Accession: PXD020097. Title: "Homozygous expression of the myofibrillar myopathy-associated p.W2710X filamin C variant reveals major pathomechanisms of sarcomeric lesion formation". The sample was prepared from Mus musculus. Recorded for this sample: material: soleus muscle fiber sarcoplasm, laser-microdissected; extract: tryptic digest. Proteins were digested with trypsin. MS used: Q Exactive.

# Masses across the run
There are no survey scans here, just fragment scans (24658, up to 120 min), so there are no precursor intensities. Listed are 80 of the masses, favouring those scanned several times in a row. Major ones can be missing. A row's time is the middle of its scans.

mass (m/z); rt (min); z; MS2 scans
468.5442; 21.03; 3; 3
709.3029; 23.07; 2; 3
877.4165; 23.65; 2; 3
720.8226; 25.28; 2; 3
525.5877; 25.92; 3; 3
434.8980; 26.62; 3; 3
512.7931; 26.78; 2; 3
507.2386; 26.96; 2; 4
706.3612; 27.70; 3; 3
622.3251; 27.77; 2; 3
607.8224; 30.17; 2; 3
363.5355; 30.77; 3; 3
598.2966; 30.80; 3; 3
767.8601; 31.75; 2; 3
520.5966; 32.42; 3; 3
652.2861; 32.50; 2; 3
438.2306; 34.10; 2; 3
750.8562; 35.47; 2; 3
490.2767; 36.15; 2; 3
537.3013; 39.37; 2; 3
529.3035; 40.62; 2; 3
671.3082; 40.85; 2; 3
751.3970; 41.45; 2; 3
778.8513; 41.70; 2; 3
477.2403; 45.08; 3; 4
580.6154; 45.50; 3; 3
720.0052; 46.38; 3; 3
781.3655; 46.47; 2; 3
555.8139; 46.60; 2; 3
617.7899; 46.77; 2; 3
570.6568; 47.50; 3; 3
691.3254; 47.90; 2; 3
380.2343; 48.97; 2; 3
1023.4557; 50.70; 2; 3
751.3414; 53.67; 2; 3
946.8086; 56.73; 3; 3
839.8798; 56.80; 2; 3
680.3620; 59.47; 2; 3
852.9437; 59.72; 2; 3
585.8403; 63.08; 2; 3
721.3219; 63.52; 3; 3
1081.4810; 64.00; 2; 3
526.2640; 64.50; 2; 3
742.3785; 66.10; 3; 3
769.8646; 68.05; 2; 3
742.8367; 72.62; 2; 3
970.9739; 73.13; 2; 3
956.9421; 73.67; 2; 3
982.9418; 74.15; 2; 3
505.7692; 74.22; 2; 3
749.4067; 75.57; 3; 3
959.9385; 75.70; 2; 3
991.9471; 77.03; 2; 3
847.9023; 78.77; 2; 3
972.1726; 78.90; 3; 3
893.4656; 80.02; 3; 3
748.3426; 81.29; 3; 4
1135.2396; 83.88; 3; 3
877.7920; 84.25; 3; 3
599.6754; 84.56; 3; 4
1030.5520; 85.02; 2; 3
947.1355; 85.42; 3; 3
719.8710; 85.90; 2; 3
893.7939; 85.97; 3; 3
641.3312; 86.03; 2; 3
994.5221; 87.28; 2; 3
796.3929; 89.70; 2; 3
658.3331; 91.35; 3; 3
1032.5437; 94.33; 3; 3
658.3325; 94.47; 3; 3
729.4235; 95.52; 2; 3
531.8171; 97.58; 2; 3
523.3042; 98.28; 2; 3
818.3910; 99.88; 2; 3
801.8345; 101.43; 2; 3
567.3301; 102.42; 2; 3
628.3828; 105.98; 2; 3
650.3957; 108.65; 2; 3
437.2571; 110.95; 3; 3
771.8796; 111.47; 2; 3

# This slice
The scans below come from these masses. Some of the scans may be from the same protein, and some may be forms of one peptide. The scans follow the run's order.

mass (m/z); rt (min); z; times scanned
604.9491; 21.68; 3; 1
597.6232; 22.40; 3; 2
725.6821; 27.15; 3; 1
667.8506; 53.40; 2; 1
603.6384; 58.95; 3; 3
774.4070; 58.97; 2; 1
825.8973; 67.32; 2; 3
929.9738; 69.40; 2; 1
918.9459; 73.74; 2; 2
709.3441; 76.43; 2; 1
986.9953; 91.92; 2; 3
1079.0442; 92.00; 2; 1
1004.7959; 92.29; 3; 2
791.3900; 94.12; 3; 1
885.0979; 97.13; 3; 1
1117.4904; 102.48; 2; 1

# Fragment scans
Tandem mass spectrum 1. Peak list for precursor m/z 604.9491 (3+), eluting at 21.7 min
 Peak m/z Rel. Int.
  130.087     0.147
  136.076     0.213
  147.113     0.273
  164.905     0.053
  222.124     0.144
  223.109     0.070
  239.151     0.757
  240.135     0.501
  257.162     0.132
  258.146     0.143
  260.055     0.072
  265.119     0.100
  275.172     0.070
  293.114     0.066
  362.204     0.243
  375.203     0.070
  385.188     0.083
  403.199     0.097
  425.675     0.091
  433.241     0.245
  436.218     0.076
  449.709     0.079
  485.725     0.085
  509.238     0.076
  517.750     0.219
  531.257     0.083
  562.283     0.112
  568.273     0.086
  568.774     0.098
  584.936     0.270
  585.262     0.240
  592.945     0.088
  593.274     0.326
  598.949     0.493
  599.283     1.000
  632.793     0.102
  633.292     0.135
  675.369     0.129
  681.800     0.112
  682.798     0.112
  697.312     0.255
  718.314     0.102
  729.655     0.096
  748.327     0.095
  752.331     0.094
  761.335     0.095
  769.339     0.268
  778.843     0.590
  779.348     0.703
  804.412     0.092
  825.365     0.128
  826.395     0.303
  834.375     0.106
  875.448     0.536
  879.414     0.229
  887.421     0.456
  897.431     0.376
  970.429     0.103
Top candidate: QKYEETHAELEASQK and a sodium ion in place of a proton (+21.982 Da), position not fixed by the fragments
How sure: 90%
Assigned peaks: [(599.283, "p-NH3+++"), (239.151, "b2-H2O"), (779.348, "y13++ iso1"), (778.843, "y13++"), (240.135, "b2-NH3"), (598.949, "p-H2O+++"), (897.431, "y8"), (826.395, "y7"), (147.113, "y1"), (697.312, "y12++"), (433.241, "y4"), (362.204, "y3"), (879.414, "y8-H2O"), (517.750, "y9++"), (136.076, "immonium Y"), (130.087, "y1-NH3"), (258.146, "y2-NH3"), (633.292, "y11++ iso1"), (257.162, "b2"), (675.369, "y6"), (825.365, "b14-NH3++"), (562.283, "y5"), (681.800, "b11-H2O++"), (834.375, "y14-NH3++"), (970.429, "b8-NH3"), (632.793, "y11++"), (265.119, "internal-E[+21.9819]L"), (568.774, "y10++ iso1"), (403.199, "b3-NH3"), (568.273, "y10++"), (531.257, "b4-H2O"), (449.709, "b7-H2O++"), (509.238, "y9-NH3++"), (275.172, "y2"), (293.114, "internal-YE")]

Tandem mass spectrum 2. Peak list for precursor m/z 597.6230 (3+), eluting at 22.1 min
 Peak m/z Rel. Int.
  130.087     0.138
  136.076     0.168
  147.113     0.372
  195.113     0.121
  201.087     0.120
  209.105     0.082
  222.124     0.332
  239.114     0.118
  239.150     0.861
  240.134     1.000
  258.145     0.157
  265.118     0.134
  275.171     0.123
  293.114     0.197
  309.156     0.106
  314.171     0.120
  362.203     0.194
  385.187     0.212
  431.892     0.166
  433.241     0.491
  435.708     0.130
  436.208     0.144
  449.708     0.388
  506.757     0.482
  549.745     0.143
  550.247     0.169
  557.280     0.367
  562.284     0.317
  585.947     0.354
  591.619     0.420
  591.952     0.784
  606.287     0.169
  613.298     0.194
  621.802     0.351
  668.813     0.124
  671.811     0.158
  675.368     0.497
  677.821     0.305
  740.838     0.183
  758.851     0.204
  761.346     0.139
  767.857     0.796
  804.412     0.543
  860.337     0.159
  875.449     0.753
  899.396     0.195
Relative to scan 1, the neutral mass is about 21.98 Da lighter. Shared peaks include that scan's y1, y2, y3, y4, y5 and y6. Shifted by that mass, divided by the ion's charge: scan 1's y7 to 804.412, y8 to 875.449, y9++ to 506.757, y10++ to 557.280, y11++ to 621.802.
Top candidate: QKYEETHAELEASQK
How sure: 99%
Assigned peaks: [(240.134, "b2-NH3"), (239.150, "b2-H2O"), (767.857, "y13++"), (591.952, "p-NH3+++"), (875.449, "y8"), (804.412, "y7"), (675.368, "y6"), (433.241, "y4"), (506.757, "y9++"), (591.619, "p-H2O+++"), (449.708, "b7-H2O++"), (147.113, "y1"), (557.280, "y10++"), (621.802, "y11++"), (562.284, "y5"), (758.851, "b13++"), (293.114, "internal-YE"), (899.396, "b7-NH3"), (362.203, "y3"), (550.247, "internal-KYEE"), (606.287, "b10-H2O++"), (136.076, "immonium Y"), (258.145, "y2-NH3"), (549.745, "b9-H2O++"), (761.346, "b6-H2O"), (130.087, "y1-NH3"), (265.118, "internal-YE-CO"), (275.171, "y2"), (201.087, "internal-AE"), (314.171, "internal-AEL"), (239.114, "internal-TH"), (209.105, "internal-HA")]

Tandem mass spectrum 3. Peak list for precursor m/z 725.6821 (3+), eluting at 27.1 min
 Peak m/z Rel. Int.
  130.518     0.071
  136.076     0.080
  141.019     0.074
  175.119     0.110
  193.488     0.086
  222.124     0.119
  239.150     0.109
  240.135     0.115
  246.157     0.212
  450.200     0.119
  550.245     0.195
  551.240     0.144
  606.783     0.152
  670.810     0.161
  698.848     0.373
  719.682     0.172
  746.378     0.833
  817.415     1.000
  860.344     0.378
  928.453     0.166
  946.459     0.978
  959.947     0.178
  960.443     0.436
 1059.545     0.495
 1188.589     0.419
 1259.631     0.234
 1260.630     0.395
Compared with scan 2, this peptide measures about 384.18 Da heavier. Moved by the same mass: that scan's y3 to 746.378 (y6 here), y4 to 817.415 (y7 here), y5 to 946.459 (y8 here), y6 to 1059.545 (y9 here), y7 to 1188.589 (y10 here).
Top candidate: QKYEETHAELEASQK[+27.9949]EAR
How sure: 85%
Assigned peaks: [(817.415, "y7"), (946.459, "y8"), (746.378, "y6"), (1059.545, "y9"), (1188.589, "y10"), (698.848, "y12++"), (1259.631, "y11"), (246.157, "y2"), (550.245, "b9-NH3++"), (959.947, "y16++"), (719.682, "p-H2O+++"), (928.453, "y8-H2O"), (670.810, "b11-H2O++"), (606.783, "b10-NH3++"), (450.200, "b7-NH3++"), (240.135, "b2-NH3"), (175.119, "y1"), (239.150, "b2-H2O"), (136.076, "immonium Y")]

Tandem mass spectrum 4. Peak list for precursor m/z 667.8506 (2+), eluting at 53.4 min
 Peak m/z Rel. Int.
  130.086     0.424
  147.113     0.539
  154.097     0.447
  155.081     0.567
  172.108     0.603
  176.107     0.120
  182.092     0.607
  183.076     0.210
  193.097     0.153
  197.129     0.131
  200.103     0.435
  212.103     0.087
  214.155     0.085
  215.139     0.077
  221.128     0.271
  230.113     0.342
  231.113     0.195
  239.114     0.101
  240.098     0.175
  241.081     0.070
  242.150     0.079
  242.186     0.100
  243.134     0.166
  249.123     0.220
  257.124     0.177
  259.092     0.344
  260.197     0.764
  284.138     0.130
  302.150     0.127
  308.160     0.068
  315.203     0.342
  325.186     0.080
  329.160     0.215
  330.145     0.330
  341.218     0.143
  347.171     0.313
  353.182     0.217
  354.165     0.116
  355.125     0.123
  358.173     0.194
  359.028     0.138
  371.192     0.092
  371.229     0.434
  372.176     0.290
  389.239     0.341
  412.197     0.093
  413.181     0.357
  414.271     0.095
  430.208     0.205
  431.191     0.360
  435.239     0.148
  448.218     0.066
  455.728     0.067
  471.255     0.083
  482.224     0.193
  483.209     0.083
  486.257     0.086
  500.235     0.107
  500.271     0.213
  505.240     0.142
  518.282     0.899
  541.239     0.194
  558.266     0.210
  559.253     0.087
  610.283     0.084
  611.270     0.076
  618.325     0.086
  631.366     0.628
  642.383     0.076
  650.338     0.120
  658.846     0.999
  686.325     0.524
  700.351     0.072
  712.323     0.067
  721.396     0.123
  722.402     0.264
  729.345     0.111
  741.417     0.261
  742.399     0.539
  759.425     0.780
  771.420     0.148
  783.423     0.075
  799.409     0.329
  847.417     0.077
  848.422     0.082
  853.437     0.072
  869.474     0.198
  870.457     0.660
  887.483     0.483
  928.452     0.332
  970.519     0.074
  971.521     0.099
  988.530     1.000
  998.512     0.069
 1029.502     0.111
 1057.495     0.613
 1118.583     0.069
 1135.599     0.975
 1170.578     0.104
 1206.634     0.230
Top candidate: QAFTQQIEELK
How sure: 99%
Assigned peaks: [(988.530, "y8"), (658.846, "p-H2O++"), (1135.599, "y9"), (518.282, "y4"), (759.425, "y6"), (260.197, "y2"), (870.457, "y7-NH3"), (631.366, "y5"), (1057.495, "b9-H2O"), (182.092, "b2-H2O"), (172.108, "a2"), (147.113, "y1"), (742.399, "y6-NH3"), (686.325, "b6-H2O"), (887.483, "y7"), (200.103, "b2"), (371.229, "y3-H2O"), (130.086, "y1-NH3"), (431.191, "b4-NH3"), (259.092, "internal-EE"), (230.113, "internal-TQ"), (389.239, "y3"), (928.452, "b8-H2O"), (330.145, "b3-NH3"), (799.409, "b7-H2O"), (347.171, "b3"), (372.176, "internal-IEE"), (221.128, "internal-FT-CO"), (741.417, "y6-H2O"), (1206.634, "y10"), (249.123, "internal-FT"), (353.182, "internal-QIE-H2O"), (329.160, "b3-H2O"), (500.271, "y4-H2O"), (558.266, "b5-H2O"), (183.076, "b2-NH3"), (430.208, "b4-H2O"), (869.474, "y7-H2O"), (231.113, "internal-FT-H2O"), (358.173, "internal-TQQ"), (257.124, "internal-QQ"), (243.134, "internal-IE"), (435.239, "y7-H2O++"), (505.240, "internal-FTQQ"), (354.165, "internal-IEE-H2O"), (500.235, "internal-QIEE"), (1170.578, "b10-H2O"), (242.186, "y2-H2O"), (371.192, "internal-QIE"), (212.103, "internal-TQ-H2O"), (559.253, "b5-NH3"), (486.257, "y8-NH3++"), (214.155, "internal-QI-CO"), (471.255, "internal-TQQI"), (242.150, "internal-QI"), (215.139, "internal-IE-CO"), (970.519, "y8-H2O"), (241.081, "internal-EE-H2O"), (448.218, "b4")]

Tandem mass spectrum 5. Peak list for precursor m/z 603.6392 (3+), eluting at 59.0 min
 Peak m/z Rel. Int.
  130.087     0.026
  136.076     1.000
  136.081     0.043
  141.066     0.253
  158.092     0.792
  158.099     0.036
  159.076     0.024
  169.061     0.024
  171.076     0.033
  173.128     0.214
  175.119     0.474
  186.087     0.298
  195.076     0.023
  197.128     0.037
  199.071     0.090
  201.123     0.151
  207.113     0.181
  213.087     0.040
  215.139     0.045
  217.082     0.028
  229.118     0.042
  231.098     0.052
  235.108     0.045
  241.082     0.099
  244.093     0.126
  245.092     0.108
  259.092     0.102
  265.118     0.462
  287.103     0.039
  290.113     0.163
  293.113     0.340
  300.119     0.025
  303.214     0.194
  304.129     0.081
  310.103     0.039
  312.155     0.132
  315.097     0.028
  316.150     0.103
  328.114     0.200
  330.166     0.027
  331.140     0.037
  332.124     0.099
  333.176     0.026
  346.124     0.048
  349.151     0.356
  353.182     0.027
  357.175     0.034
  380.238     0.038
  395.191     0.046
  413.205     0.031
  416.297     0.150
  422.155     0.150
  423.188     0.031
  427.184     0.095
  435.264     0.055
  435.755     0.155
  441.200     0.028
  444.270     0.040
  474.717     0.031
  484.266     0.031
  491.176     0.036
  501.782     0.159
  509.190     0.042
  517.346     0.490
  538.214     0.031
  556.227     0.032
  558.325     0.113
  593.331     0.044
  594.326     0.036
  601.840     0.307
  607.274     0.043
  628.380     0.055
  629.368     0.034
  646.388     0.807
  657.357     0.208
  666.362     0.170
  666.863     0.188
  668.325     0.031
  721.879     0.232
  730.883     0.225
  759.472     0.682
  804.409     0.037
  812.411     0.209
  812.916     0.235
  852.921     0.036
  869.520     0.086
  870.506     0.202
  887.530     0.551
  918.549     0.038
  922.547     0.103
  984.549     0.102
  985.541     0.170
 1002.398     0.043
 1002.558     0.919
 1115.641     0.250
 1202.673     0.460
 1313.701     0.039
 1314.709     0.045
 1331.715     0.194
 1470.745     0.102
Top candidate: NAYEESLDQLETLKR
How sure: 99%
Assigned peaks: [(136.076, "immonium Y"), (1002.558, "y8"), (646.388, "y5"), (158.092, "a2"), (759.472, "y6"), (887.530, "y7"), (517.346, "y4"), (175.119, "y1"), (265.118, "internal-YE-CO"), (1202.673, "y10"), (349.151, "b3"), (293.113, "internal-YE"), (601.840, "y10++"), (186.087, "b2"), (1115.641, "y9"), (812.916, "y13++ iso1"), (721.879, "y12-H2O++"), (730.883, "y12++"), (173.128, "internal-SL-CO"), (812.411, "y13++"), (657.357, "y11-H2O++"), (870.506, "y7-NH3"), (328.114, "internal-EES-H2O"), (1331.715, "y11"), (303.214, "y2"), (666.863, "y11++ iso1"), (207.113, "internal-AY-CO"), (666.362, "y11++"), (501.782, "y8++"), (435.755, "y7-NH3++"), (201.123, "internal-SL"), (416.297, "y3"), (422.155, "internal-YEE"), (312.155, "internal-ESL-H2O"), (244.093, "internal-DQ"), (558.325, "y9++"), (316.150, "internal-SLD"), (259.092, "internal-EE"), (984.549, "y8-H2O"), (332.124, "b3-NH3"), (241.082, "internal-EE-H2O"), (199.071, "internal-ES-H2O"), (869.520, "y7-H2O"), (435.264, "y7-H2O++"), (628.380, "y5-H2O"), (231.098, "internal-ET"), (346.124, "internal-EES"), (235.108, "internal-AY"), (215.139, "internal-TL"), (1314.709, "y11-H2O iso1"), (593.331, "y10-NH3++"), (509.190, "internal-YEES"), (229.118, "internal-LD"), (213.087, "internal-ET-H2O"), (444.270, "y7++"), (1313.701, "y11-H2O"), (380.238, "y6++"), (197.128, "internal-TL-H2O"), (331.140, "b3-H2O"), (357.175, "internal-LDQ"), (629.368, "y5-NH3"), (217.082, "internal-ES"), (330.166, "internal-ESL"), (169.061, "b2-NH3")]

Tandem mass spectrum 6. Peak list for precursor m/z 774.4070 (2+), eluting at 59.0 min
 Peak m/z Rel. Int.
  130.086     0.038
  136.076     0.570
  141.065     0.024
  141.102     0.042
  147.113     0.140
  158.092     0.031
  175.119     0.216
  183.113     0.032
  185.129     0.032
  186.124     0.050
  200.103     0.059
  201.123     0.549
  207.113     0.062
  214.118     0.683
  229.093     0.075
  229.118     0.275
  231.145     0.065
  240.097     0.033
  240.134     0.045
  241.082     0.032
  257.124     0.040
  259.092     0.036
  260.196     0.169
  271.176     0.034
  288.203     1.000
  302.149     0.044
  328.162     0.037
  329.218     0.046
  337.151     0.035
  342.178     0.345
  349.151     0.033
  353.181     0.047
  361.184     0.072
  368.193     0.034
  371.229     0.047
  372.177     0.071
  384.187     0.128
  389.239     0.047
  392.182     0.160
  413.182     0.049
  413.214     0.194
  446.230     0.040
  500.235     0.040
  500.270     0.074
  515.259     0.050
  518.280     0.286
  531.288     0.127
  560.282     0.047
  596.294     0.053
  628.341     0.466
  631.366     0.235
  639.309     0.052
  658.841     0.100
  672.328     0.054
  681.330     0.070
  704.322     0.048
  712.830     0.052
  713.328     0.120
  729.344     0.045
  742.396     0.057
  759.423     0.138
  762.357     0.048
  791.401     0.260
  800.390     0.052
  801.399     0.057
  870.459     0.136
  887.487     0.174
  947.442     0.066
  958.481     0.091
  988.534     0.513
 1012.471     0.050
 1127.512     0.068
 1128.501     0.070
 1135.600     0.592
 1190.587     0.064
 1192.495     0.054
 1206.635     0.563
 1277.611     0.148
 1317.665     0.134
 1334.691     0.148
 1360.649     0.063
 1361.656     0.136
Against scan 4, the neutral mass is about 213.11 Da heavier. The peaks in common include scan 4's y3, y4, y5, y6, y7, y8, y9 and y10. Shifted by that mass: that scan's b2 to 413.214 (b4 here), b3 to 560.282 (b5 here).
Top candidate: GK[+27.9949]QAFTQQIEELK
How sure: 90%
Assigned peaks: [(214.118, "b2"), (1135.600, "y9"), (1206.635, "y10"), (988.534, "y8"), (342.178, "b3"), (518.280, "y4"), (631.366, "y5"), (413.214, "b4"), (887.487, "y7"), (260.196, "y2"), (1334.691, "y11"), (147.113, "y1"), (759.423, "y6"), (870.459, "y7-NH3"), (1317.665, "y11-NH3"), (658.841, "y11-H2O++"), (500.270, "y4-H2O"), (372.177, "internal-IEE"), (200.103, "internal-QA"), (742.396, "y6-NH3"), (186.124, "a2"), (371.229, "y3-H2O"), (560.282, "b5"), (389.239, "y3"), (500.235, "internal-QIEE"), (257.124, "internal-QQ"), (130.086, "y1-NH3"), (259.092, "internal-EE"), (241.082, "internal-EE-H2O")]

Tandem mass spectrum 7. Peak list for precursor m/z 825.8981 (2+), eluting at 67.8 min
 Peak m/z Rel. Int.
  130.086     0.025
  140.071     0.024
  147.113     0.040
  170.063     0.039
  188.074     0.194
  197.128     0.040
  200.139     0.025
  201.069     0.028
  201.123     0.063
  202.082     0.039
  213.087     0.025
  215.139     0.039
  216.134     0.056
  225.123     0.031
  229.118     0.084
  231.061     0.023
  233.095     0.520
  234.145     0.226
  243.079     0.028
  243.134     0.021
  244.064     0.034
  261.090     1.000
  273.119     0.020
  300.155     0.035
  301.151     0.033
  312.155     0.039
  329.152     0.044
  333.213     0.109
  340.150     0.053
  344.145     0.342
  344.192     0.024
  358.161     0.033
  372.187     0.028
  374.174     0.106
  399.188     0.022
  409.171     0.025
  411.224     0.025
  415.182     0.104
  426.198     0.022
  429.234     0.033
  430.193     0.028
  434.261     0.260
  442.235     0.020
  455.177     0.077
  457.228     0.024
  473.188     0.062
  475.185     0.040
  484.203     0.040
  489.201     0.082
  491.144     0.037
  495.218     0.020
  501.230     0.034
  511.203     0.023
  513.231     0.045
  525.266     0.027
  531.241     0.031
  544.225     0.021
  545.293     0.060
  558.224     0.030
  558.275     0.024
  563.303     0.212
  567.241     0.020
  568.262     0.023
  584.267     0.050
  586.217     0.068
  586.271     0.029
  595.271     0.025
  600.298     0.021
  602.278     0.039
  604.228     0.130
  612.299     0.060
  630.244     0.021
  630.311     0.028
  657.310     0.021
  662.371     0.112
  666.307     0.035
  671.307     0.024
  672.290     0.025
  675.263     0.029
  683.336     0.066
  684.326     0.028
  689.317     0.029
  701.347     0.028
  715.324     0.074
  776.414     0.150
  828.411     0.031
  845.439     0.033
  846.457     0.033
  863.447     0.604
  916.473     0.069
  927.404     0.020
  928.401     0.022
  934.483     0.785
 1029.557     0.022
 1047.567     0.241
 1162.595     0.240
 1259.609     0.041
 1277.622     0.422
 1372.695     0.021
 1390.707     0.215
Top candidate: MEIDDLASNVETVSK
How sure: 99%
Assigned peaks: [(261.090, "b2"), (934.483, "y9"), (863.447, "y8"), (233.095, "a2"), (1277.622, "y12"), (344.145, "internal-IDD"), (434.261, "y4"), (1047.567, "y10"), (1162.595, "y11"), (234.145, "y2"), (1390.707, "y13"), (563.303, "y5"), (776.414, "y7"), (604.228, "b5"), (662.371, "y6"), (333.213, "y3"), (374.174, "b3"), (415.182, "internal-DDLA"), (229.118, "internal-ID"), (489.201, "b4"), (916.473, "y9-H2O"), (586.217, "b5-H2O"), (201.123, "internal-TV"), (473.188, "internal-EIDD"), (545.293, "y5-H2O"), (216.134, "y2-H2O"), (340.150, "internal-EID-H2O"), (1259.609, "y12-H2O"), (147.113, "y1"), (202.082, "internal-SN"), (215.139, "internal-EI-CO"), (300.155, "internal-DLA"), (429.234, "internal-VETV"), (358.161, "internal-EID"), (301.151, "internal-SNV"), (845.439, "y8-H2O"), (225.123, "internal-EI-H2O"), (372.187, "internal-ASNV"), (430.193, "internal-SNVE"), (243.079, "b2-H2O"), (630.311, "y12-H2O++"), (130.086, "y1-NH3"), (457.228, "internal-IDDL"), (231.061, "internal-DD"), (1029.557, "y10-H2O"), (1372.695, "y13-H2O"), (243.134, "internal-EI"), (273.119, "internal-ASN")]

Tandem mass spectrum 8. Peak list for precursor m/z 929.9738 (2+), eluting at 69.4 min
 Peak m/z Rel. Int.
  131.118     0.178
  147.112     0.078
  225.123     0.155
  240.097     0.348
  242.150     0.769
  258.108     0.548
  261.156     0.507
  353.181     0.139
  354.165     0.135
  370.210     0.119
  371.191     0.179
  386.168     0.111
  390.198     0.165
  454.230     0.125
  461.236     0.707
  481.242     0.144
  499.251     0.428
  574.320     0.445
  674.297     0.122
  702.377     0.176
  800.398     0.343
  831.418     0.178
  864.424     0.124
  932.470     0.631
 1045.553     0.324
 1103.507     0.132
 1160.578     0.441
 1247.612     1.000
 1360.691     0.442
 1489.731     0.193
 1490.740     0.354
Top candidate: LQQEISDLTEQIAEGGK
How sure: 99%
Assigned peaks: [(1247.612, "y12"), (242.150, "b2"), (461.236, "y5"), (932.470, "y9"), (258.108, "internal-QE"), (261.156, "y3"), (574.320, "y6"), (1360.691, "y13"), (1160.578, "y11"), (499.251, "b4"), (240.097, "internal-QE-H2O"), (800.398, "y15-H2O++"), (1045.553, "y10"), (1489.731, "y14"), (371.191, "internal-QEI"), (831.418, "y8"), (702.377, "y7"), (390.198, "y4"), (225.123, "b2-NH3"), (481.242, "b4-H2O"), (353.181, "b3-NH3"), (864.424, "y16-H2O++"), (370.210, "b3"), (386.168, "internal-QQE"), (147.112, "y1")]

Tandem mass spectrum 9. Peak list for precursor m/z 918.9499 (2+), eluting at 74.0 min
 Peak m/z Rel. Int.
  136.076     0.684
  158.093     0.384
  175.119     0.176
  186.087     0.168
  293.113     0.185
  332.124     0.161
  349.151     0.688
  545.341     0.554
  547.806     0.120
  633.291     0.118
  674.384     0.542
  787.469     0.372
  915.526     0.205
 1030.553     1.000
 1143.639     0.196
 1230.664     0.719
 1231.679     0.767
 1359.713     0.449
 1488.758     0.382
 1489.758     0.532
Relative to scan 5, this peptide measures about 27.99 Da heavier. Recurring here: scan 5's b2, b3 and y1. Shifted by that mass: that scan's y4 to 545.341, y5 to 674.384, y6 to 787.469, y7 to 915.526, y8 to 1030.553.
Top candidate: NAYEESLDQLETLK[+27.9949]R
How sure: 90%
Assigned peaks: [(1030.553, "y8"), (1230.664, "y10"), (349.151, "b3"), (136.076, "immonium Y"), (545.341, "y4"), (674.384, "y5"), (1489.758, "y12 iso1"), (1359.713, "y11"), (158.093, "a2"), (1488.758, "y12"), (787.469, "y6"), (915.526, "y7"), (1143.639, "y9"), (293.113, "internal-YE"), (175.119, "y1"), (186.087, "b2"), (332.124, "b3-NH3")]

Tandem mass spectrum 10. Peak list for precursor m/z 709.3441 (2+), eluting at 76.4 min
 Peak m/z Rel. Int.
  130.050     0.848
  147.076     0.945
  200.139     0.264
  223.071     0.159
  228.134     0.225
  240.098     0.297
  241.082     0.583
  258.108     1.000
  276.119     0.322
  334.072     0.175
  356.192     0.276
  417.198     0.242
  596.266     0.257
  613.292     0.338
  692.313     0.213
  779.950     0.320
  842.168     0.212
Top candidate: NLQQEISDLTEQ
How sure: 99%
Assigned peaks: [(258.108, "y2-H2O"), (147.076, "y1"), (130.050, "y1-NH3"), (613.292, "b5"), (276.119, "y2"), (356.192, "b3"), (200.139, "a2"), (596.266, "b5-NH3"), (417.198, "internal-SDLT"), (228.134, "b2"), (692.313, "y6")]

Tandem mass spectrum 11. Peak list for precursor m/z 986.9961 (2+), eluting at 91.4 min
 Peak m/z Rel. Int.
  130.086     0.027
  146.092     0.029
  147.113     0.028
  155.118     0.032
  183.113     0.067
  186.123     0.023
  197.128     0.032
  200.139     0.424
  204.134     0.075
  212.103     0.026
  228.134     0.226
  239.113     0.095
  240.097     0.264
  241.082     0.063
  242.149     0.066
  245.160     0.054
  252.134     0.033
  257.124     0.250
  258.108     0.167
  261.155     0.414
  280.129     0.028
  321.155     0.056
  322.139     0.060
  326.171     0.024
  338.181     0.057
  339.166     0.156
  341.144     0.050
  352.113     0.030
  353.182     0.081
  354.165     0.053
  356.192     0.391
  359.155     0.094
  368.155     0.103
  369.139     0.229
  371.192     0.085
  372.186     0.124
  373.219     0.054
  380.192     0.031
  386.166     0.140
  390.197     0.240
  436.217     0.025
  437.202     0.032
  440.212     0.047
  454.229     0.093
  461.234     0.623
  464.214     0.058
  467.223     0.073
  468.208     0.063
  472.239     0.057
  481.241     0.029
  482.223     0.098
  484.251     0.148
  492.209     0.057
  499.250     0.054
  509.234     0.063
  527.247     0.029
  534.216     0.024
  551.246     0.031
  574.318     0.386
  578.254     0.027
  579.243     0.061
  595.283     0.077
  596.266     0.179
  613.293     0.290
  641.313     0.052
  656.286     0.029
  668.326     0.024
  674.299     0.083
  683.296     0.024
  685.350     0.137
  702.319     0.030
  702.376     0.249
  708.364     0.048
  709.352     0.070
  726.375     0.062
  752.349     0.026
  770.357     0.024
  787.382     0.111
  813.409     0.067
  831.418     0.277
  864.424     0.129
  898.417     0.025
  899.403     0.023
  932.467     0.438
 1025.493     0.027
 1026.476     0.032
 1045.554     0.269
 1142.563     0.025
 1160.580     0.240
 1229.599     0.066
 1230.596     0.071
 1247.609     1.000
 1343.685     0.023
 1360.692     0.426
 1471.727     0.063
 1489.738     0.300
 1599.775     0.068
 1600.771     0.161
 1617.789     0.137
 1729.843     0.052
Relative to scan 8, the neutral mass is about 114.04 Da heavier. Shared peaks include that scan's y7, y8, y9, y10, y11, y12, y13 and y14. Moved by the same mass: scan 8's b2 to 356.192 (b3 here), b3 to 484.251 (b4 here), b4 to 613.293 (b5 here).
Top candidate: NLQQEISDLTEQIAEGGK
How sure: 99%
Assigned peaks: [(1247.609, "y12"), (461.234, "y5"), (932.467, "y9"), (1360.692, "y13"), (200.139, "a2"), (261.155, "y3"), (356.192, "b3"), (574.318, "y6"), (1489.738, "y14"), (613.293, "b5"), (831.418, "y8"), (1045.554, "y10"), (240.097, "internal-QE-H2O"), (257.124, "internal-QQ"), (702.376, "y7"), (1160.580, "y11"), (390.197, "y4"), (228.134, "b2"), (596.266, "b5-NH3"), (258.108, "internal-QE"), (1600.771, "y15-NH3"), (339.166, "b3-NH3"), (484.251, "b4"), (386.166, "internal-QQE"), (685.350, "y7-NH3"), (1617.789, "y15"), (864.424, "y16-H2O++"), (372.186, "y4-H2O"), (368.155, "internal-QQE-H2O"), (359.155, "internal-TEQ"), (371.192, "internal-QEI"), (353.182, "internal-QEI-H2O"), (595.283, "b5-H2O"), (204.134, "y2"), (467.223, "b4-NH3"), (1230.596, "y12-H2O iso1"), (709.352, "b6-NH3"), (1599.775, "y15-H2O"), (813.409, "b7"), (1229.599, "y12-H2O"), (242.149, "internal-LQ"), (1471.727, "y14-H2O"), (726.375, "b6"), (338.181, "b3-H2O"), (472.239, "internal-LTEQ"), (499.250, "internal-LQQE"), (341.144, "internal-TEQ-H2O"), (708.364, "b6-H2O"), (147.113, "y1"), (130.086, "y1-NH3"), (1142.563, "b10"), (186.123, "y2-H2O")]

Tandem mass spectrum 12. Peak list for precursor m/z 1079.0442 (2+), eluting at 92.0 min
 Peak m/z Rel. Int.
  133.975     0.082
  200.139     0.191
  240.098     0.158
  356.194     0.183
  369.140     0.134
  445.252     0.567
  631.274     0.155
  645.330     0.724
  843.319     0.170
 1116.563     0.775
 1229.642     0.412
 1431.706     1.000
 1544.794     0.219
Top candidate: NLQQEISDLTEQIAEGGK[+27.9949]R
How sure: 40%
Assigned peaks: [(1431.706, "y13"), (1116.563, "y10"), (645.330, "y6"), (445.252, "y4"), (1229.642, "y11"), (1544.794, "y14"), (200.139, "a2"), (356.194, "b3")]

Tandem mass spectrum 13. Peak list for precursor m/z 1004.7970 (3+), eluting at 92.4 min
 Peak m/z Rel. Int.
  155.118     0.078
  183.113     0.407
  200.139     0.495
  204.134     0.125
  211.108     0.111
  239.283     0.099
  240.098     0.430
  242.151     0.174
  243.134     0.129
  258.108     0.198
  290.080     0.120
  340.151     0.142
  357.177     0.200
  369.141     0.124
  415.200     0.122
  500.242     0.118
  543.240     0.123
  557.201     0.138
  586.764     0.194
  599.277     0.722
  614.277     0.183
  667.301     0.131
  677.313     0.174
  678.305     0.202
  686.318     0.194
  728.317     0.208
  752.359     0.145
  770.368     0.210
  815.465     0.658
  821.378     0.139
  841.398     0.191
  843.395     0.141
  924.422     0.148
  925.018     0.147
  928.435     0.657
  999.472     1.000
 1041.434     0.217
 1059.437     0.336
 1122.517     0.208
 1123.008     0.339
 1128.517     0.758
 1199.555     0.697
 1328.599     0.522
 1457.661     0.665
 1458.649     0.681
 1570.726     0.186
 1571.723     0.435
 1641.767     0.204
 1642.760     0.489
Top candidate: QVEQEK[+27.9949]C[+57.0215]ELQAALEEAEASLEHEEGK
How sure: 45%
Other possibilities: QVEQEK[+27.9949]C[+57.0215]EIQAALEEAEASLEHEEGK [45%]
Assigned peaks for the first candidate: [(999.472, "y9"), (1128.517, "y10"), (599.277, "y5"), (1199.555, "y11"), (1457.661, "y13"), (928.435, "y8"), (1328.599, "y12"), (200.139, "a2"), (240.098, "internal-EQ-H2O"), (1059.437, "b8"), (1041.434, "b8-H2O"), (770.368, "b6"), (728.317, "y6"), (1641.767, "y15"), (357.177, "b3"), (258.108, "internal-EQ"), (686.318, "b11++"), (586.764, "b9++"), (841.398, "y7"), (1570.726, "y14"), (614.277, "b5"), (242.151, "internal-LQ"), (677.313, "b11-H2O++"), (752.359, "b6-H2O"), (340.151, "b3-NH3"), (821.378, "y15++"), (243.134, "internal-EL"), (204.134, "y2"), (543.240, "internal-EQEK[+27.9949]"), (290.080, "internal-C[+57.0215]E"), (500.242, "y9++"), (211.108, "b2-NH3")]

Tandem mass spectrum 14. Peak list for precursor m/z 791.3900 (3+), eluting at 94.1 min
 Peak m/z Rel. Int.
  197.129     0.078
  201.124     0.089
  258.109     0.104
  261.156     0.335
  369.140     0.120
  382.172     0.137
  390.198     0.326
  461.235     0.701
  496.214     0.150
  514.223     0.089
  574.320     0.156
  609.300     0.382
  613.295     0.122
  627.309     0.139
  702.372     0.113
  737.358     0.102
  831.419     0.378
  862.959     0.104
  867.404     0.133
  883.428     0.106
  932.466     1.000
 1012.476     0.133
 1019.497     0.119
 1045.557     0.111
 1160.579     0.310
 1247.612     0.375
Relative to scan 11, the neutral mass is about 399.17 Da heavier. The peaks in common include that scan's y5, y6, y7, y8, y9, y10, y11 and y12. Moved by the same mass: that scan's b2 to 627.309 (b5 here), b4 to 883.428 (b7 here), b5 to 1012.476 (b8 here).
Top candidate: ENK[+27.9949]NLQQEISDLTEQIAEGGK
How sure: 80%
Other possibilities: [+27.9949]-ENKNLQQEISDLTEQIAEGGK [5%]
Assigned peaks for the first candidate: [(932.466, "y9"), (461.235, "y5"), (609.300, "b5-H2O"), (831.419, "y8"), (1247.612, "y12"), (261.156, "y3"), (390.198, "y4"), (1160.579, "y11"), (574.320, "y6"), (496.214, "b4-H2O"), (627.309, "b5"), (382.172, "b3-H2O"), (1012.476, "b8"), (702.372, "y7"), (1045.557, "y10"), (883.428, "b7"), (258.109, "internal-QE"), (737.358, "b6-H2O"), (514.223, "b4"), (201.124, "internal-IS")]

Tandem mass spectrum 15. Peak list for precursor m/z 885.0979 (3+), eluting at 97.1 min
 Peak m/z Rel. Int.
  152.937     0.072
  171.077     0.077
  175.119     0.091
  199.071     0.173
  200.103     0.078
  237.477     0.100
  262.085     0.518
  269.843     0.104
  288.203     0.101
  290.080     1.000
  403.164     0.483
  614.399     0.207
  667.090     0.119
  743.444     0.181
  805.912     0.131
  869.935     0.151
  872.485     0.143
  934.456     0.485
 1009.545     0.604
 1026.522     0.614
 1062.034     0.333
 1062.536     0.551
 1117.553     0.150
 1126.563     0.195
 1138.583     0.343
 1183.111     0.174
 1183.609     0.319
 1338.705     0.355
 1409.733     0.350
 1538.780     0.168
Top candidate: C[+57.0215]ELQAALEEAEASLEHEEGK[+27.9949]ILR
How sure: 45%
Other possibilities: C[+57.0215]EIQAALEEAEASLEHEEGK[+27.9949]ILR [45%]
Assigned peaks for the first candidate: [(290.080, "b2"), (1026.522, "y18++"), (1009.545, "y8"), (1062.536, "y19++ iso1"), (262.085, "a2"), (934.456, "y16++"), (403.164, "b3"), (1338.705, "y11"), (1409.733, "y12"), (1138.583, "y9"), (1062.034, "y19++"), (614.399, "y5"), (743.444, "y6"), (1538.780, "y13"), (869.935, "y15++"), (1117.553, "y20-NH3++"), (872.485, "y7"), (288.203, "y2"), (175.119, "y1"), (200.103, "internal-QA")]

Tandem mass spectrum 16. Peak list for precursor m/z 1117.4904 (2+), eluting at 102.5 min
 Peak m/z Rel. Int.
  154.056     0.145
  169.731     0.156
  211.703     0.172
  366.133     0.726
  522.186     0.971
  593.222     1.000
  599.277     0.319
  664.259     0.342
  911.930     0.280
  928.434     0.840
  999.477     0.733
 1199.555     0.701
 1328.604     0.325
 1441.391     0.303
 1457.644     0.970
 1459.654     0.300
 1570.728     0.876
Top candidate: C[+47.9847]ELQAALEEAEASLEHEEGK
How sure: 20%
Other possibilities: C[+47.9847]EIQAALEEAEASLEHEEGK [20%]
Assigned peaks for the first candidate: [(593.222, "b5"), (522.186, "b4"), (1457.644, "y13"), (1570.728, "y14"), (928.434, "y8"), (999.477, "y9"), (366.133, "a3"), (1199.555, "y11"), (664.259, "b6"), (1328.604, "y12"), (599.277, "y5"), (911.930, "y17-H2O++")]

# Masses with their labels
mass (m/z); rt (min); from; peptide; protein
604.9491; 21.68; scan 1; QKYEETHAELEASQK, carrying a sodium ion in place of a proton (+21.982 Da) at an undetermined site; Myh2 (or a close relative)
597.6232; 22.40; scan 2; QKYEETHAELEASQK; Myh2 (or a close relative)
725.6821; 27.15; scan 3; QKYEETHAELEASQK[+27.9949]EAR; Myh2
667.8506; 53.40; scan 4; QAFTQQIEELK; Myh2 (or a close relative)
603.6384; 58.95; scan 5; NAYEESLDQLETLKR; Myh2 (or a close relative)
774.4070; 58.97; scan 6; GK[+27.9949]QAFTQQIEELK; Myh2 (or a close relative)
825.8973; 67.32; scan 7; MEIDDLASNVETVSK; Myh2
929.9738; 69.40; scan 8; LQQEISDLTEQIAEGGK; Myh2 (or a close relative)
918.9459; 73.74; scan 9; NAYEESLDQLETLK[+27.9949]R; Myh2 (or a close relative)
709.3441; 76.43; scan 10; NLQQEISDLTEQ; Myh2 (or a close relative)
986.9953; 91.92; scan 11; NLQQEISDLTEQIAEGGK; Myh2 (or a close relative)
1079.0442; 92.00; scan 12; NLQQEISDLTEQIAEGGK[+27.9949]R (only a guess); Myh2 (or a close relative), if the peptide is right
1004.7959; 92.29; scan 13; QVEQEK[+27.9949]C[+57.0215]ELQAALEEAEASLEHEEGK (I or L uncertain); Myh2 (or a close relative)
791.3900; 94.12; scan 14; ENK[+27.9949]NLQQEISDLTEQIAEGGK (site uncertain); Myh2 (or a close relative)
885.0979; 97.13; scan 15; C[+57.0215]ELQAALEEAEASLEHEEGK[+27.9949]ILR (I or L uncertain); Myh2 (or a close relative)
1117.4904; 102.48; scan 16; C[+47.9847]ELQAALEEAEASLEHEEGK (only a guess); Myh2 (or a close relative), if the peptide is right

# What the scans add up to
- Scans 1, 2, 3, 4, 5, 6, 7, 8, 9, 10, 11, 13, 14 and 15: 12 peptides of Myosin-2 (Myh2, G3UW82). These scans cover residues 1233-1247, 1311-1323, 1465-1482, 1493-1528 and 1539-1567 of its 1942 residues. 10 of the peptides could also come from a close relative. Scans 12 and 16 may belong here too.